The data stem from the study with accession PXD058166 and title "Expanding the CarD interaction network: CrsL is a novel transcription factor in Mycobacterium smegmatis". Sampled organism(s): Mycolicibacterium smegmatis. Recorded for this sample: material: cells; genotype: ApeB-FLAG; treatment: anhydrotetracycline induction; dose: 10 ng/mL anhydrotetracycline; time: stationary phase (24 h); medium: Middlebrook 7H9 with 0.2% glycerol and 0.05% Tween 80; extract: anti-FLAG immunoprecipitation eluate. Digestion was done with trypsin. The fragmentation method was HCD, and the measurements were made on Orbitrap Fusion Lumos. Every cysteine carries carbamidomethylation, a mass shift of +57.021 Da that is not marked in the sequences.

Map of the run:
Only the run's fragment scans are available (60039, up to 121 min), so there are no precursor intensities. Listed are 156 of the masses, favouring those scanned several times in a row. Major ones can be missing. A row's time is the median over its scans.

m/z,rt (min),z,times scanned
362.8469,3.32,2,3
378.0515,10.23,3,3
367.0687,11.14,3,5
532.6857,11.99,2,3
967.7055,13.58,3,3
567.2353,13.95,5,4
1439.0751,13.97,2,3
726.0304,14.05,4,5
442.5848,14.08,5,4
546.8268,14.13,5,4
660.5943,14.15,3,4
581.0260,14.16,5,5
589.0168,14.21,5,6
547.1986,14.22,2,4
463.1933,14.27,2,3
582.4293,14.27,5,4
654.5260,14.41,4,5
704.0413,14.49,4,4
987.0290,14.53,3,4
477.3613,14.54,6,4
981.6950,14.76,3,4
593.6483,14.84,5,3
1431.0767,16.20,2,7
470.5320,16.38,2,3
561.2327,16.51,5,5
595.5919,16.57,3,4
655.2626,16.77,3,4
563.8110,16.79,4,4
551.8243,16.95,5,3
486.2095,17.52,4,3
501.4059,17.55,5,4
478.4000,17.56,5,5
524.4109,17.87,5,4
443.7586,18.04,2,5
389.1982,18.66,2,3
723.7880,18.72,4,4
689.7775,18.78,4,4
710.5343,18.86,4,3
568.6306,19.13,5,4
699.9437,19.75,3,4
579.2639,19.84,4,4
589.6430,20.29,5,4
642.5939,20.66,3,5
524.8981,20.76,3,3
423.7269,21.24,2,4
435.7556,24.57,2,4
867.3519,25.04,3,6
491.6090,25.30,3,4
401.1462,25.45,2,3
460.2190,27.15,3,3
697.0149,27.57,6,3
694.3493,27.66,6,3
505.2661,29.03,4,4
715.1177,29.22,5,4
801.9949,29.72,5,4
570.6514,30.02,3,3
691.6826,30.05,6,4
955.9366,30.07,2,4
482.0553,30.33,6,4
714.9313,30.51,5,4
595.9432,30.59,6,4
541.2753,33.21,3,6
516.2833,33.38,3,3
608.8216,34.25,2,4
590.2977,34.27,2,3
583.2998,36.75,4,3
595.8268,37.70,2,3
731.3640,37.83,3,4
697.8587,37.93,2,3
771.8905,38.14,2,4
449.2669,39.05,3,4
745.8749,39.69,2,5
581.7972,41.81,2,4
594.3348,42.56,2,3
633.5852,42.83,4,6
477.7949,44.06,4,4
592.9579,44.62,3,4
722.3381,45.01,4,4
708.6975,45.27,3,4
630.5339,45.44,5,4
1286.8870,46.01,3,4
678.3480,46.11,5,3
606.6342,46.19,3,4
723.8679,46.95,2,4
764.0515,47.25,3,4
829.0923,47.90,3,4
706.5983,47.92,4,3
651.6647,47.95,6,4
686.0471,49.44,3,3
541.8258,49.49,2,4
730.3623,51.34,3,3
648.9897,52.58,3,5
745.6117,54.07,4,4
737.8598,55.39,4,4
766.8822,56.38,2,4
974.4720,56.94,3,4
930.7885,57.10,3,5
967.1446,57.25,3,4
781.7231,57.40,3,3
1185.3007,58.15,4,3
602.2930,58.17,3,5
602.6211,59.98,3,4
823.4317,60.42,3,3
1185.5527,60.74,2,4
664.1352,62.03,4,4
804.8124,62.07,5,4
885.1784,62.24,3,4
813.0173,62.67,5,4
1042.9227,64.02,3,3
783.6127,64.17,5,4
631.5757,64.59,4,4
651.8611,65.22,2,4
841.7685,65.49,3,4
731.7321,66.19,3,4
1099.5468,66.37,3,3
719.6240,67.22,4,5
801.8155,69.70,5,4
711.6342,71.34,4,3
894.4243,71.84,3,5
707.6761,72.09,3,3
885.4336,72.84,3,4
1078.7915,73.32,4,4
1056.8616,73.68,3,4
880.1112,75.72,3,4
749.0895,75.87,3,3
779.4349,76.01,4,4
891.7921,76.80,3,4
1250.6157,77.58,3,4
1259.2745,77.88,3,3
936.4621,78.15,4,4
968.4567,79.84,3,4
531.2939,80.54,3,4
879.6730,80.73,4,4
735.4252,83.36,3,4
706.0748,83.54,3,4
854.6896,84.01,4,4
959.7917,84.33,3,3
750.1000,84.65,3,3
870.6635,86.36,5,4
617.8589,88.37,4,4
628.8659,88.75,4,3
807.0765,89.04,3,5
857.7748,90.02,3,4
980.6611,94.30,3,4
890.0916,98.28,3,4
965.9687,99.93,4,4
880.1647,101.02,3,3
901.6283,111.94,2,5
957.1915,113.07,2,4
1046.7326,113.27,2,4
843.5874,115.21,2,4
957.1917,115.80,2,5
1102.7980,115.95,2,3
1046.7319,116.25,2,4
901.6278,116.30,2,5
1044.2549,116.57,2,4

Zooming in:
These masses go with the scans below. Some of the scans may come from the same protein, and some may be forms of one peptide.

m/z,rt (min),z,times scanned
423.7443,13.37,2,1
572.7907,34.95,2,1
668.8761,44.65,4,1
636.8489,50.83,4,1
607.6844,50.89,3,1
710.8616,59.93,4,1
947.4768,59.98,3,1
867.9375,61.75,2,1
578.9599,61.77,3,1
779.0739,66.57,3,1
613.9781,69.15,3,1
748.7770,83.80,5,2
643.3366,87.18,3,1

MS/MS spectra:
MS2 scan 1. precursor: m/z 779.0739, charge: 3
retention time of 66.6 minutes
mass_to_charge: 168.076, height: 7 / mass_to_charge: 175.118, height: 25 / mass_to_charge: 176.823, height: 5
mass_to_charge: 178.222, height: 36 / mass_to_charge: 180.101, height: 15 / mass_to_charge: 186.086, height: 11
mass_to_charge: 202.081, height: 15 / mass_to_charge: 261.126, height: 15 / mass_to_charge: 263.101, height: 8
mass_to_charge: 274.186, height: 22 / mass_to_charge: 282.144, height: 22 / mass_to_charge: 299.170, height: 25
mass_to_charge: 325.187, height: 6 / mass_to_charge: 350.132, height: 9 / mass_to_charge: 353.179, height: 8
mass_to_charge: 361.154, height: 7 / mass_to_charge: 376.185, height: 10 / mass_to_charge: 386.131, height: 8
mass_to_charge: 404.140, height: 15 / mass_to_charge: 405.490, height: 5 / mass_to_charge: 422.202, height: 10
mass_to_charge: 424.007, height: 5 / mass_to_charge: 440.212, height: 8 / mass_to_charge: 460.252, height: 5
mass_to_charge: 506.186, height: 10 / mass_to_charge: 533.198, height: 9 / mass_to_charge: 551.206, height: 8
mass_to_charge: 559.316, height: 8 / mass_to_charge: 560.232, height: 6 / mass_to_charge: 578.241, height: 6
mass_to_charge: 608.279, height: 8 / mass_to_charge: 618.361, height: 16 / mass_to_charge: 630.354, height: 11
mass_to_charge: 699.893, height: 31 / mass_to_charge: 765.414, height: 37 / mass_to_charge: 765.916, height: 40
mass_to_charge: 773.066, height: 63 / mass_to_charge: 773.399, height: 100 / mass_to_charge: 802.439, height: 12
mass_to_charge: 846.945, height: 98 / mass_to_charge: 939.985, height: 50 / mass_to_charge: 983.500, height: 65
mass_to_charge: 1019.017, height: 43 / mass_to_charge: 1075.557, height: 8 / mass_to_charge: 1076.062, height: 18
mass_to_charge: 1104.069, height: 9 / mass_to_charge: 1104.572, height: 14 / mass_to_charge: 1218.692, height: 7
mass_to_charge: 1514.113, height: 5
Top candidate: QGLASWYMYLNQLPRLPER (prob. 99%)
Interpreted peaks:
m/z 168.076: b2-H2O
m/z 175.118: y1
m/z 186.086: b2
m/z 282.144: b3-NH3
m/z 299.170: b3
m/z 353.179: b4-NH3
m/z 440.212: b5-NH3
m/z 618.361: y10++
m/z 699.893: y11++
m/z 765.414: y12++
m/z 765.916: y12++ iso1
m/z 773.066: parent-H2O+++
m/z 773.399: parent-NH3+++
m/z 846.945: y13++
m/z 939.985: y14++
m/z 983.500: y15++
m/z 1019.017: y16++
m/z 1075.557: y17++
m/z 1076.062: y17++ iso1
m/z 1104.069: y18++
m/z 1104.572: y18++ iso1
m/z 1218.692: y10-NH3
Likely also present: LM[Oxidation]LVDVDADALKAHADTLGEDVATAVADVR (4+), giving b2 261.126, y2 274.186, y4 460.252, y5 559.316, y6 630.354, y8 802.439

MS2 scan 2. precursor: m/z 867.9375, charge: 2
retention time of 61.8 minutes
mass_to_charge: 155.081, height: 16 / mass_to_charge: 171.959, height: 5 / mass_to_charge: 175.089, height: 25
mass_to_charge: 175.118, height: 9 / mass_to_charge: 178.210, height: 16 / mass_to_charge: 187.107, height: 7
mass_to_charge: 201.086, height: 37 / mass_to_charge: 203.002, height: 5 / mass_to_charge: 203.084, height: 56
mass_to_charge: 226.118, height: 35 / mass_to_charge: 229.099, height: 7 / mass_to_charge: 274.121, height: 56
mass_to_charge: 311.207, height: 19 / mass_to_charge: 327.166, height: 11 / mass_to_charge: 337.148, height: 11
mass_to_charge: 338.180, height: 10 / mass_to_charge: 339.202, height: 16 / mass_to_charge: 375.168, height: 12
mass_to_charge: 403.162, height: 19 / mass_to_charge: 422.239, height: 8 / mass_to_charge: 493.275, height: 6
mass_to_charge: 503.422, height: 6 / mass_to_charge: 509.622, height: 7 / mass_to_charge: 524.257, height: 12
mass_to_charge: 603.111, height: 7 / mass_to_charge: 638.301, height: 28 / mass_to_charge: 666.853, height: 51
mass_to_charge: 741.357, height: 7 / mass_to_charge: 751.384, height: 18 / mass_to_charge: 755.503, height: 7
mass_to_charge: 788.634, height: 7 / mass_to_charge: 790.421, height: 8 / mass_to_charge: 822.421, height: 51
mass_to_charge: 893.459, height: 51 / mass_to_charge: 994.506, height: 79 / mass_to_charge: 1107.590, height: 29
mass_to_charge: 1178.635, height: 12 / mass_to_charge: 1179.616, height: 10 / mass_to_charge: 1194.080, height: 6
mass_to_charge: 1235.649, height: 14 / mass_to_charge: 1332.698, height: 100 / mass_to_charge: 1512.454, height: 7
Top candidate: AMAEPGALTAALNWYR (prob. 99%)
Interpreted peaks:
m/z 155.081: int. PG
m/z 175.089: a2
m/z 175.118: y1
m/z 201.086: int. AE
m/z 203.084: b2
m/z 226.118: int. PGA
m/z 274.121: b3
m/z 338.180: y2
m/z 339.202: int. PGAL
m/z 375.168: a4
m/z 403.162: b4
m/z 524.257: y3
m/z 638.301: y4
m/z 666.853: y12++
m/z 741.357: b8
m/z 751.384: y5
m/z 822.421: y6
m/z 893.459: y7
m/z 994.506: y8
m/z 1107.590: y9
m/z 1178.635: y10
m/z 1235.649: y11
m/z 1332.698: y12

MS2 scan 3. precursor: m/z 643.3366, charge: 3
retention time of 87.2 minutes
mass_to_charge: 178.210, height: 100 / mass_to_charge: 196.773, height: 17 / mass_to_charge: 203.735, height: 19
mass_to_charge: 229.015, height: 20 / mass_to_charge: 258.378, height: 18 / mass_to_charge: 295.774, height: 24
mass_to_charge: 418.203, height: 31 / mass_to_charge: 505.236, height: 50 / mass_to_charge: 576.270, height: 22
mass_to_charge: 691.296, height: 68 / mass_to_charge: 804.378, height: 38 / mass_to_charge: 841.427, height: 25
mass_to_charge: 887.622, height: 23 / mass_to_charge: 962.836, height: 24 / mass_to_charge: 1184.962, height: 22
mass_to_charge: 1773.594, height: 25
Top candidate: VGELVEDVVALIDASGADR (prob. 90%)
Interpreted peaks:
m/z 418.203: y4
m/z 505.236: y5
m/z 576.270: y6
m/z 691.296: y7
m/z 804.378: y8
m/z 841.427: b8

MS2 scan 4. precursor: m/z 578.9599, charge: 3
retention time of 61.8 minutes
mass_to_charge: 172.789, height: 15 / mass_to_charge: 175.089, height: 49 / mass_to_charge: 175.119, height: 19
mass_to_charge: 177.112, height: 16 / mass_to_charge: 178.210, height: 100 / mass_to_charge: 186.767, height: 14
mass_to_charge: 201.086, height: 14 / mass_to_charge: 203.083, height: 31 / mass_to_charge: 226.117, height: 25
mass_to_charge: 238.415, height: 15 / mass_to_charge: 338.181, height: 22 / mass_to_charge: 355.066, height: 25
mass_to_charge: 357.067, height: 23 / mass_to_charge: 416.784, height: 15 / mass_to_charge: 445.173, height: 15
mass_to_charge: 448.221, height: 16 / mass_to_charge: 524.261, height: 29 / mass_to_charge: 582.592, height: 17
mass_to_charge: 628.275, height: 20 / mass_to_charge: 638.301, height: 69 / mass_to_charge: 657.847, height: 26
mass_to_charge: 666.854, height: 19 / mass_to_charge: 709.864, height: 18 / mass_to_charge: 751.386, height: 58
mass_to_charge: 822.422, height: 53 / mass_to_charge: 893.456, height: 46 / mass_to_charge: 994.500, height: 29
The same neutral mass as scan 2, in a different charge state and at about the same time. Shared peaks include scan 2's y2, y3, y4, y5, y6, y7, y8 and y12++.
Top candidate: AMAEPGALTAALNWYR (prob. 99%)
Interpreted peaks:
m/z 175.089: a2
m/z 175.119: y1
m/z 201.086: int. AE
m/z 203.083: b2
m/z 226.117: int. PGA
m/z 338.181: y2
m/z 524.261: y3
m/z 628.275: b7
m/z 638.301: y4
m/z 657.847: y12-H2O++
m/z 666.854: y12++
m/z 751.386: y5
m/z 822.422: y6
m/z 893.456: y7
m/z 994.500: y8

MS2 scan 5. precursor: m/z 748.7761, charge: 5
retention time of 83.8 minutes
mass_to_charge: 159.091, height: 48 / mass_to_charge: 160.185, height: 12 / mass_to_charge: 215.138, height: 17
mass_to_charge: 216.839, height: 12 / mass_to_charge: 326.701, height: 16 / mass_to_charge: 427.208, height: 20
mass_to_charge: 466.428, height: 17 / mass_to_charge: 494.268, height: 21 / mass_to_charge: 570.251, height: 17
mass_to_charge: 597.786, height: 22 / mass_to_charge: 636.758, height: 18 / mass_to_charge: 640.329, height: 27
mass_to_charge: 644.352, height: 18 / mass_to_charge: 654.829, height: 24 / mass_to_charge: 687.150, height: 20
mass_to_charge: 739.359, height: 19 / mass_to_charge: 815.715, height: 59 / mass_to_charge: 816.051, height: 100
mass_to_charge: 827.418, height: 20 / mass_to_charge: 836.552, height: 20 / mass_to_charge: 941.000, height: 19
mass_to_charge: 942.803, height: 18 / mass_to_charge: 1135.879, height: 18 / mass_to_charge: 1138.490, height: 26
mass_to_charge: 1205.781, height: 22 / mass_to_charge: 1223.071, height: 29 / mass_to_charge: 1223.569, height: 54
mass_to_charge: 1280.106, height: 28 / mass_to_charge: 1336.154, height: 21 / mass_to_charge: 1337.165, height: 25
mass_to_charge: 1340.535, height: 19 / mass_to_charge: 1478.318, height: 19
Top candidate: FETLHGVSHWIPEERPDEVADLLLEWFAAHPV (prob. 60%)
Interpreted peaks:
m/z 159.091: Imm-W
m/z 215.138: y2
m/z 427.208: b8-H2O++
m/z 494.268: y5
m/z 597.786: b10++
m/z 815.715: b21+++
m/z 816.051: b21+++ iso1
m/z 827.418: y7
m/z 1223.071: b21++
m/z 1223.569: b21++ iso1
m/z 1336.154: b23++

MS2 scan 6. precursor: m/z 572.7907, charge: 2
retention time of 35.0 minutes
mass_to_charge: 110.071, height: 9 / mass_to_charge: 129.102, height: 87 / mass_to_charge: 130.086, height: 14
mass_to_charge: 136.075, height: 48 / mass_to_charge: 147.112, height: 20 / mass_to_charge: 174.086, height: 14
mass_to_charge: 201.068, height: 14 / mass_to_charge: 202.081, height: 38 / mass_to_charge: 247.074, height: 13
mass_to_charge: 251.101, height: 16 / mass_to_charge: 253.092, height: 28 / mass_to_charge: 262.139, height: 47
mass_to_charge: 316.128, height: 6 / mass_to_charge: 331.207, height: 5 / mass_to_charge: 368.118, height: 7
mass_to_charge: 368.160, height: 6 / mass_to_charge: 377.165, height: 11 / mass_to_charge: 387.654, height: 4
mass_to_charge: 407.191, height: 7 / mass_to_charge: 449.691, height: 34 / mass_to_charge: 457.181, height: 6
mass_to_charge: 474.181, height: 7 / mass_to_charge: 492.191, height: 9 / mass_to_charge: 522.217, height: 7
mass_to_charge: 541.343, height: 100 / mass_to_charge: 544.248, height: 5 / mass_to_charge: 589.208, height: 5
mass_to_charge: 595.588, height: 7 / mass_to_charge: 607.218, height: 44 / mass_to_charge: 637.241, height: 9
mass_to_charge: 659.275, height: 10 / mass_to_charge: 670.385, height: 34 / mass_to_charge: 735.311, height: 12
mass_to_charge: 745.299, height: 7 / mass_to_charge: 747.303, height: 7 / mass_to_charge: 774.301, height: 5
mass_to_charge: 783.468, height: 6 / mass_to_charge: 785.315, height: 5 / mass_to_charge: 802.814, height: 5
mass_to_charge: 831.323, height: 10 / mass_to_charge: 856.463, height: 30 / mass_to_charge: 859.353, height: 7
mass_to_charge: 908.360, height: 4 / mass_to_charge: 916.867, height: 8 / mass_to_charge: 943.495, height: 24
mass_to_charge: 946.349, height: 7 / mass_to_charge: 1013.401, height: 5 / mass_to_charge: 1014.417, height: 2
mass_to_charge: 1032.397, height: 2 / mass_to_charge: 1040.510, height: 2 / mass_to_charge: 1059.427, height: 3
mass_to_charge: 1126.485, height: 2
Top candidate: NSSWEPIVGR (prob. 99%)
Interpreted peaks:
m/z 174.086: a2
m/z 202.081: b2
m/z 331.207: y3
m/z 457.181: b4-H2O
m/z 541.343: y5
m/z 670.385: y6
m/z 856.463: y7
m/z 943.495: y8

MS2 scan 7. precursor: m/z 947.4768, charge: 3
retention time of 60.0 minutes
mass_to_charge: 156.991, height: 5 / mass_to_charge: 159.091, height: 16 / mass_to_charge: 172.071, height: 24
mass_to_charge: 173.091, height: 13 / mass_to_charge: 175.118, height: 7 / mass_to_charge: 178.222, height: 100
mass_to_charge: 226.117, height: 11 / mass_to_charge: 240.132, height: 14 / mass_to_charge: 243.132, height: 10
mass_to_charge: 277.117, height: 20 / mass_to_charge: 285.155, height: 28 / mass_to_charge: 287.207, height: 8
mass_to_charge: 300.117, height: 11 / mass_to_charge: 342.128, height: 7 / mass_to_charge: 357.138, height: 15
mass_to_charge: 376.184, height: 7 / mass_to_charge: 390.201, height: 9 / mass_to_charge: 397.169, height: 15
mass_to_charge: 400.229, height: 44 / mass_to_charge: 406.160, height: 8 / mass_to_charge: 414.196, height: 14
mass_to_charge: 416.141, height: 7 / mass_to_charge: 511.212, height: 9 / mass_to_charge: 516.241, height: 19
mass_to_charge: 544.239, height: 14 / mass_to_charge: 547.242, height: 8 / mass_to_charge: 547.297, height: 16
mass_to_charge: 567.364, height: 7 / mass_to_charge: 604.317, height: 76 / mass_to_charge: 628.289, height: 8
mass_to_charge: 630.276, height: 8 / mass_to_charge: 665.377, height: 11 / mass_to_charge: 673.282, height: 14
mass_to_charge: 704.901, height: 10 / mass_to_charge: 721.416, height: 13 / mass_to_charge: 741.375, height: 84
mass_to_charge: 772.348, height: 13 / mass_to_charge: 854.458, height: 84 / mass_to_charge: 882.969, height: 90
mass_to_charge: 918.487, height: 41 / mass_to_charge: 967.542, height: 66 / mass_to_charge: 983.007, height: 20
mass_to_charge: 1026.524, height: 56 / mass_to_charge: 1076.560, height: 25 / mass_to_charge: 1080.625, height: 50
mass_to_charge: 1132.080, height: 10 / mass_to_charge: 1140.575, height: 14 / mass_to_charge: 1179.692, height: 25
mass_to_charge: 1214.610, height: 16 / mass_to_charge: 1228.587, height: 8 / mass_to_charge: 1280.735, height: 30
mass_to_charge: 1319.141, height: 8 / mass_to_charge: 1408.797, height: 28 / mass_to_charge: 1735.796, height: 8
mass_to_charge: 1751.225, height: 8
Top candidate: GNLEFEVSEAGPSDGATVILLHGFPQR (prob. 99%)
Interpreted peaks:
m/z 172.071: b2
m/z 173.091: int. AT
m/z 175.118: y1
m/z 226.117: int. PQ
m/z 243.132: int. LE
m/z 277.117: int. EF
m/z 285.155: b3
m/z 300.117: int. PSD
m/z 357.138: int. GPSD
m/z 376.184: int. FEV
m/z 390.201: int. LEF
m/z 397.169: b4-NH3
m/z 400.229: y3
m/z 406.160: int. EFE
m/z 414.196: b4
m/z 544.239: b5-NH3
m/z 547.297: y4
m/z 604.317: y5
m/z 673.282: b6-NH3
m/z 704.901: y13++
m/z 741.375: y6
m/z 772.348: b7-NH3
m/z 854.458: y7
m/z 882.969: y17++
m/z 918.487: y18++
m/z 967.542: y8
m/z 983.007: y19++
m/z 1026.524: y20++
m/z 1080.625: y9
m/z 1140.575: y22++
m/z 1179.692: y10
m/z 1280.735: y11
m/z 1408.797: y13

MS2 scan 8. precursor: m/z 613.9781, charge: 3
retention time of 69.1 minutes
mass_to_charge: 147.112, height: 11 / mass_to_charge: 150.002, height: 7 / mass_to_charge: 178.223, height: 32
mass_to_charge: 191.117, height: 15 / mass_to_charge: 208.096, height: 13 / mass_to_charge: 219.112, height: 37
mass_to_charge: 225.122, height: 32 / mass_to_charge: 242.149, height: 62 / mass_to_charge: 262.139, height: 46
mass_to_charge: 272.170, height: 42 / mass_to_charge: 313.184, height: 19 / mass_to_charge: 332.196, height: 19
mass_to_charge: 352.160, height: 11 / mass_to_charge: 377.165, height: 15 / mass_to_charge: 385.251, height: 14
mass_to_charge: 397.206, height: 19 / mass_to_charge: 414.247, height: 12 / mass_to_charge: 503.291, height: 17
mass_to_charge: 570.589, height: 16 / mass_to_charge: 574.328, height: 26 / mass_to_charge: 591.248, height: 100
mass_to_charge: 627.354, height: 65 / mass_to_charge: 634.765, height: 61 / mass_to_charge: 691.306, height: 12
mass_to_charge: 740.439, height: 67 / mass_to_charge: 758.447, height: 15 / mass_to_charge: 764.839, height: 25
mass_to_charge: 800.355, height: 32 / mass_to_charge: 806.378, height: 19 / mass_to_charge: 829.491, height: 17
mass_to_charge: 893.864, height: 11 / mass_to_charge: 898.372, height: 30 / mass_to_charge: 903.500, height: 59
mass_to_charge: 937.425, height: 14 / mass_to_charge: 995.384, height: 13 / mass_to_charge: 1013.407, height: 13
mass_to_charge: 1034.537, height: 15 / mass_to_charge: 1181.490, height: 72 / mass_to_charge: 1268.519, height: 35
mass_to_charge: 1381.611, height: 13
Top candidate: QGLASWYMYLNQLPR (prob. 90%)
Interpreted peaks:
m/z 242.149: int. GLA
m/z 272.170: y2
m/z 385.251: y3
m/z 627.354: y5
m/z 740.439: y6
m/z 806.378: b7
m/z 903.500: y7
m/z 937.425: b8
m/z 1034.537: y8

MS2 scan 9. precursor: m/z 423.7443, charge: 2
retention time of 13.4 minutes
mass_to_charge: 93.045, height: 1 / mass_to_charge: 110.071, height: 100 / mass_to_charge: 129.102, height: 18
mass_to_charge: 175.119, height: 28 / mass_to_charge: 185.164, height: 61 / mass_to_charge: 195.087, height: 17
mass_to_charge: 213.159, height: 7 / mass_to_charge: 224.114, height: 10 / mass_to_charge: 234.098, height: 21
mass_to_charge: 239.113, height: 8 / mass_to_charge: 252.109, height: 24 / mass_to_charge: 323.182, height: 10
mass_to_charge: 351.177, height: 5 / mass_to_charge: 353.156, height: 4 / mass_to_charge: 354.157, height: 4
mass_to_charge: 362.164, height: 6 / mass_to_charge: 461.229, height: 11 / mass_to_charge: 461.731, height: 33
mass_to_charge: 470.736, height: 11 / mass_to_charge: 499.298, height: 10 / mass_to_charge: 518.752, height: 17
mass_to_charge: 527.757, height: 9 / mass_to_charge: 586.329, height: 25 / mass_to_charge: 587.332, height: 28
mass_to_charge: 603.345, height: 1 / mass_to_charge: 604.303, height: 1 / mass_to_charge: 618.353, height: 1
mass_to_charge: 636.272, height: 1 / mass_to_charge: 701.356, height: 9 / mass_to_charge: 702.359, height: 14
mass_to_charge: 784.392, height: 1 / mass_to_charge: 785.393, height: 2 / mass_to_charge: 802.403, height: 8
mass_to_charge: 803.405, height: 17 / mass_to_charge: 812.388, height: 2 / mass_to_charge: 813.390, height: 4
Top candidate: no confident match

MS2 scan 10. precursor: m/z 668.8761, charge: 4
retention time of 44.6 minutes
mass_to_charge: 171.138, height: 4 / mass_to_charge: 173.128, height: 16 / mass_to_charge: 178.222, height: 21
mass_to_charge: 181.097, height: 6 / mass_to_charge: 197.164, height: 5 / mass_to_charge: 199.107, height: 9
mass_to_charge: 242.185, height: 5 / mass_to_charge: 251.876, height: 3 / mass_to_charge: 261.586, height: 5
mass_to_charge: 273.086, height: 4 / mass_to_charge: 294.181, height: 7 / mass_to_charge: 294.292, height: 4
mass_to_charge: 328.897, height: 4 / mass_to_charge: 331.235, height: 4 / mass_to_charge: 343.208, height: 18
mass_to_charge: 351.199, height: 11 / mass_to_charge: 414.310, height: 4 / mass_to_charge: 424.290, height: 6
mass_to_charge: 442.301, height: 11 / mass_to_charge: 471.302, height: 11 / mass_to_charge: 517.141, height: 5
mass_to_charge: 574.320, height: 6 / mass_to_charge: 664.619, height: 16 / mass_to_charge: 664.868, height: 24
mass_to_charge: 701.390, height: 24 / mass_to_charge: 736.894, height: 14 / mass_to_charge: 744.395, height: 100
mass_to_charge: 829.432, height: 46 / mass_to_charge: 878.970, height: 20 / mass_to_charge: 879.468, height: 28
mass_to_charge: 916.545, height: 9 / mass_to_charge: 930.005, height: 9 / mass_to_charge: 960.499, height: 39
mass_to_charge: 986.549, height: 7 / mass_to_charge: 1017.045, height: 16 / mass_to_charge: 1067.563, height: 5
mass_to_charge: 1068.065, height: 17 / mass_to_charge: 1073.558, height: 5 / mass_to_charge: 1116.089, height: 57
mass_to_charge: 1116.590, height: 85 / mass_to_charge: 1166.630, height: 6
Top candidate: KITVPTLYVWSDRDIAITEKPAR (prob. 99%)
Interpreted peaks:
m/z 181.097: int. PT-H2O
m/z 199.107: int. PT
m/z 242.185: b2
m/z 343.208: y3
m/z 351.199: y6++
m/z 424.290: b4-H2O
m/z 442.301: b4
m/z 471.302: y4
m/z 574.320: int. PTLYV
m/z 664.619: parent-NH3++++
m/z 664.868: parent-NH3++++ iso1
m/z 701.390: y6
m/z 744.395: y19+++
m/z 829.432: y14++
m/z 878.970: y15++
m/z 879.468: y15++ iso1
m/z 916.545: b8
m/z 930.005: b16++
m/z 960.499: y16++
m/z 986.549: b17++
m/z 1017.045: y17++
m/z 1067.563: y18++
m/z 1116.089: y19++
m/z 1116.590: y19++ iso1

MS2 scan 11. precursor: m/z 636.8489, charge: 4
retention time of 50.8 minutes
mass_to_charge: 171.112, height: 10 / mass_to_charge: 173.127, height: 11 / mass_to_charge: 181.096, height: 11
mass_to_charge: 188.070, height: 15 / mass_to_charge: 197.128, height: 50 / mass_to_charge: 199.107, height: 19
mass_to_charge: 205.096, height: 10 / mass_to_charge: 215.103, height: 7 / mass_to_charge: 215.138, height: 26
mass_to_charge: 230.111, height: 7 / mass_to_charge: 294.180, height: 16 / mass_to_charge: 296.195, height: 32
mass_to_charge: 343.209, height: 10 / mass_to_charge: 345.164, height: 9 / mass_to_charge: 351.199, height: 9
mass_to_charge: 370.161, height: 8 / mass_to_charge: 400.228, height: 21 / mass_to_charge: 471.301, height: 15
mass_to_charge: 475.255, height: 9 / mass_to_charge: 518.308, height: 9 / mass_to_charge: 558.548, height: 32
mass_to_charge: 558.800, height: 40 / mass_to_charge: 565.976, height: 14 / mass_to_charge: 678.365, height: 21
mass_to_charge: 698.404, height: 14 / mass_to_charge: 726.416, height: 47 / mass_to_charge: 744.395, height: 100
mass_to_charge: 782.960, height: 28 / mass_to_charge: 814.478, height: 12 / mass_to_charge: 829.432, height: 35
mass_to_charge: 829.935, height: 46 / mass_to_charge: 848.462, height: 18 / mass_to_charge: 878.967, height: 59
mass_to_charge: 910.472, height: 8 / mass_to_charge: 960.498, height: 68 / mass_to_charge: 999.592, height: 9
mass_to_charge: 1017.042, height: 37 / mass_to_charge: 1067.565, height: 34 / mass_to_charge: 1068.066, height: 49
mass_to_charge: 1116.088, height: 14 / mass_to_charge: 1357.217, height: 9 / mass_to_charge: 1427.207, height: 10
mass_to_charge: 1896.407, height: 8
Relative to scan 10, the neutral mass is about 128.11 Da lighter. Recurring here: that scan's y6++, y14++, y15++, y16++, y17++, y18++, y19++ and y19+++.
Top candidate: ITVPTLYVWSDRDIAITEKPAR (prob. 99%)
Interpreted peaks:
m/z 171.112: int. PT-CO
m/z 181.096: int. PT-H2O
m/z 197.128: b2-H2O
m/z 199.107: int. PT
m/z 215.138: b2
m/z 296.195: b3-H2O
m/z 343.209: y3
m/z 351.199: y6++
m/z 471.301: y4
m/z 475.255: int. PTLY
m/z 558.548: y19++++
m/z 558.800: y19++++ iso1
m/z 678.365: y17+++
m/z 744.395: y19+++
m/z 814.478: y7
m/z 829.432: y14++
m/z 829.935: y14++ iso1
m/z 878.967: y15++
m/z 960.498: y16++
m/z 1017.042: y17++
m/z 1067.565: y18++
m/z 1068.066: y18++ iso1
m/z 1116.088: y19++

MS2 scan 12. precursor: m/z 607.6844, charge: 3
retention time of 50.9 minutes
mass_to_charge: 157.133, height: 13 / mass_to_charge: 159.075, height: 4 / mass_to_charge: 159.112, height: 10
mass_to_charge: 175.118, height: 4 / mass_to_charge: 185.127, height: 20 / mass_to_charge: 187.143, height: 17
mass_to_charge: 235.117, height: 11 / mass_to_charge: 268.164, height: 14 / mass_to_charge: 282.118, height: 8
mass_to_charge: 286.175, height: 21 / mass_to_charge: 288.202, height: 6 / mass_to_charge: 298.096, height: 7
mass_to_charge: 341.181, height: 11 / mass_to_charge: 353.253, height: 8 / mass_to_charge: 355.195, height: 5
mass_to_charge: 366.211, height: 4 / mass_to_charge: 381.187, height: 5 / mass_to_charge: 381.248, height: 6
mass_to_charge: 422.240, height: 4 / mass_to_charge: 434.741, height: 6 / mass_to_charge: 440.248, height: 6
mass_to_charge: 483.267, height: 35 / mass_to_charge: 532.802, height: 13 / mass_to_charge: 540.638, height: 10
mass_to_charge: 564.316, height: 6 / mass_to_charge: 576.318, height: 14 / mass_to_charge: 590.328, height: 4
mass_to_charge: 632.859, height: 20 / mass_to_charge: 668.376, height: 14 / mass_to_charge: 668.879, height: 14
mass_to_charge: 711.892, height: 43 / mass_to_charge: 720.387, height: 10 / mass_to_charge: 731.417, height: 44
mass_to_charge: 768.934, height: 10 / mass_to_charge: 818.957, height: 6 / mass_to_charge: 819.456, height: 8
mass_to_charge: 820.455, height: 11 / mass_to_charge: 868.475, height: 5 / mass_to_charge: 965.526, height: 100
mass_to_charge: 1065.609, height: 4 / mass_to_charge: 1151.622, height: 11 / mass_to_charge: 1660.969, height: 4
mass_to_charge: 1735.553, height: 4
Top candidate: LATLSALSVPHPQAFLR (prob. 99%)
Interpreted peaks:
m/z 157.133: a2
m/z 159.075: int. SA
m/z 175.118: y1
m/z 185.127: b2
m/z 235.117: int. PH
m/z 268.164: b3-H2O
m/z 286.175: b3
m/z 288.202: y2
m/z 366.211: y6++
m/z 381.248: b4-H2O
m/z 434.741: y7++
m/z 483.267: y8++
m/z 532.802: y9++
m/z 576.318: y10++
m/z 632.859: y11++
m/z 668.376: y12++
m/z 668.879: y12++ iso1
m/z 711.892: y13++
m/z 731.417: y6
m/z 818.957: y15++
m/z 819.456: y15++ iso1
m/z 868.475: y7
m/z 965.526: y8
m/z 1151.622: y10

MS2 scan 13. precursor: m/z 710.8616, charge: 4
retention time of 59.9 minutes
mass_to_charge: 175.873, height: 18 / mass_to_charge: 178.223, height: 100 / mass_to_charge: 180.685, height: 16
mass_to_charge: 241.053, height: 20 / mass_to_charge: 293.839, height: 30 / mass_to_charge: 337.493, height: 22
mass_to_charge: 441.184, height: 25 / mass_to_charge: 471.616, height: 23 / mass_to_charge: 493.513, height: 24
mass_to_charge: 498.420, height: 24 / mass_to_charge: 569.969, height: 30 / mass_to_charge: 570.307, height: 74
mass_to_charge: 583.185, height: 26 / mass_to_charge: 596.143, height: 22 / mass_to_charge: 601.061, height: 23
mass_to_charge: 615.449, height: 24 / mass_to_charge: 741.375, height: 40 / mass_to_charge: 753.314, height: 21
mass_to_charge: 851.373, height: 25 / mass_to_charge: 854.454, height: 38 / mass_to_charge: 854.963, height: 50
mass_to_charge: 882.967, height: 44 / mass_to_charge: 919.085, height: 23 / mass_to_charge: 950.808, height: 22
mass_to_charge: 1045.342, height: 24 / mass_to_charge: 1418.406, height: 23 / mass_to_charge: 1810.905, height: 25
Same neutral mass as scan 7, in a different charge state and at about the same time. Recurring here: that scan's y6, y7 and y17++.
Top candidate: GNLEFEVSEAGPSDGATVILLHGFPQR (prob. 60%)
Interpreted peaks:
m/z 569.969: y16+++
m/z 741.375: y6
m/z 854.454: y7
m/z 882.967: y17++

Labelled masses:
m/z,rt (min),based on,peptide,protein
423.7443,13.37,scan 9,unknown,-
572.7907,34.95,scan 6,NSSWEPIVGR,"Hydrolase, alpha/beta fold family protein (A0QXG0)"
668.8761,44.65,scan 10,KITVPTLYVWSDRDIAITEKPAR,"Hydrolase, alpha/beta fold family protein (A0QXG0)"
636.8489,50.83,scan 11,ITVPTLYVWSDRDIAITEKPAR,"Hydrolase, alpha/beta fold family protein (A0QXG0)"
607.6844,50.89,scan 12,LATLSALSVPHPQAFLR,"Hydrolase, alpha/beta fold family protein (A0QXG0)"
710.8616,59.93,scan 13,GNLEFEVSEAGPSDGATVILLHGFPQR (uncertain),"Hydrolase, alpha/beta fold family protein (A0QXG0), if the peptide is right"
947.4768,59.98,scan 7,GNLEFEVSEAGPSDGATVILLHGFPQR,"Hydrolase, alpha/beta fold family protein (A0QXG0)"
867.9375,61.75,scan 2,AMAEPGALTAALNWYR,"Hydrolase, alpha/beta fold family protein (A0QXG0)"
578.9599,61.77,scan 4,AMAEPGALTAALNWYR,"Hydrolase, alpha/beta fold family protein (A0QXG0)"
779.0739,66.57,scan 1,QGLASWYMYLNQLPRLPER,"Hydrolase, alpha/beta fold family protein (A0QXG0)"
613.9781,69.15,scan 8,QGLASWYMYLNQLPR,"Hydrolase, alpha/beta fold family protein (A0QXG0)"
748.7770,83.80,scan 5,FETLHGVSHWIPEERPDEVADLLLEWFAAHPV (uncertain),"Hydrolase, alpha/beta fold family protein (A0QXG0), if the peptide is right"
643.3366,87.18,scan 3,VGELVEDVVALIDASGADR,"Hydrolase, alpha/beta fold family protein (A0QXG0)"

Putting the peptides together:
- Scans 1, 2, 3, 4, 6, 7, 8, 10, 11 and 12: 9 peptides of Hydrolase, alpha/beta fold family protein (MSMEG_3287, A0QXG0). These scans cover residues 7-43, 73-91, 115-131, 138-156, 188-203 and 222-244 of its 287 residues. Scans 5 and 13 may belong here too.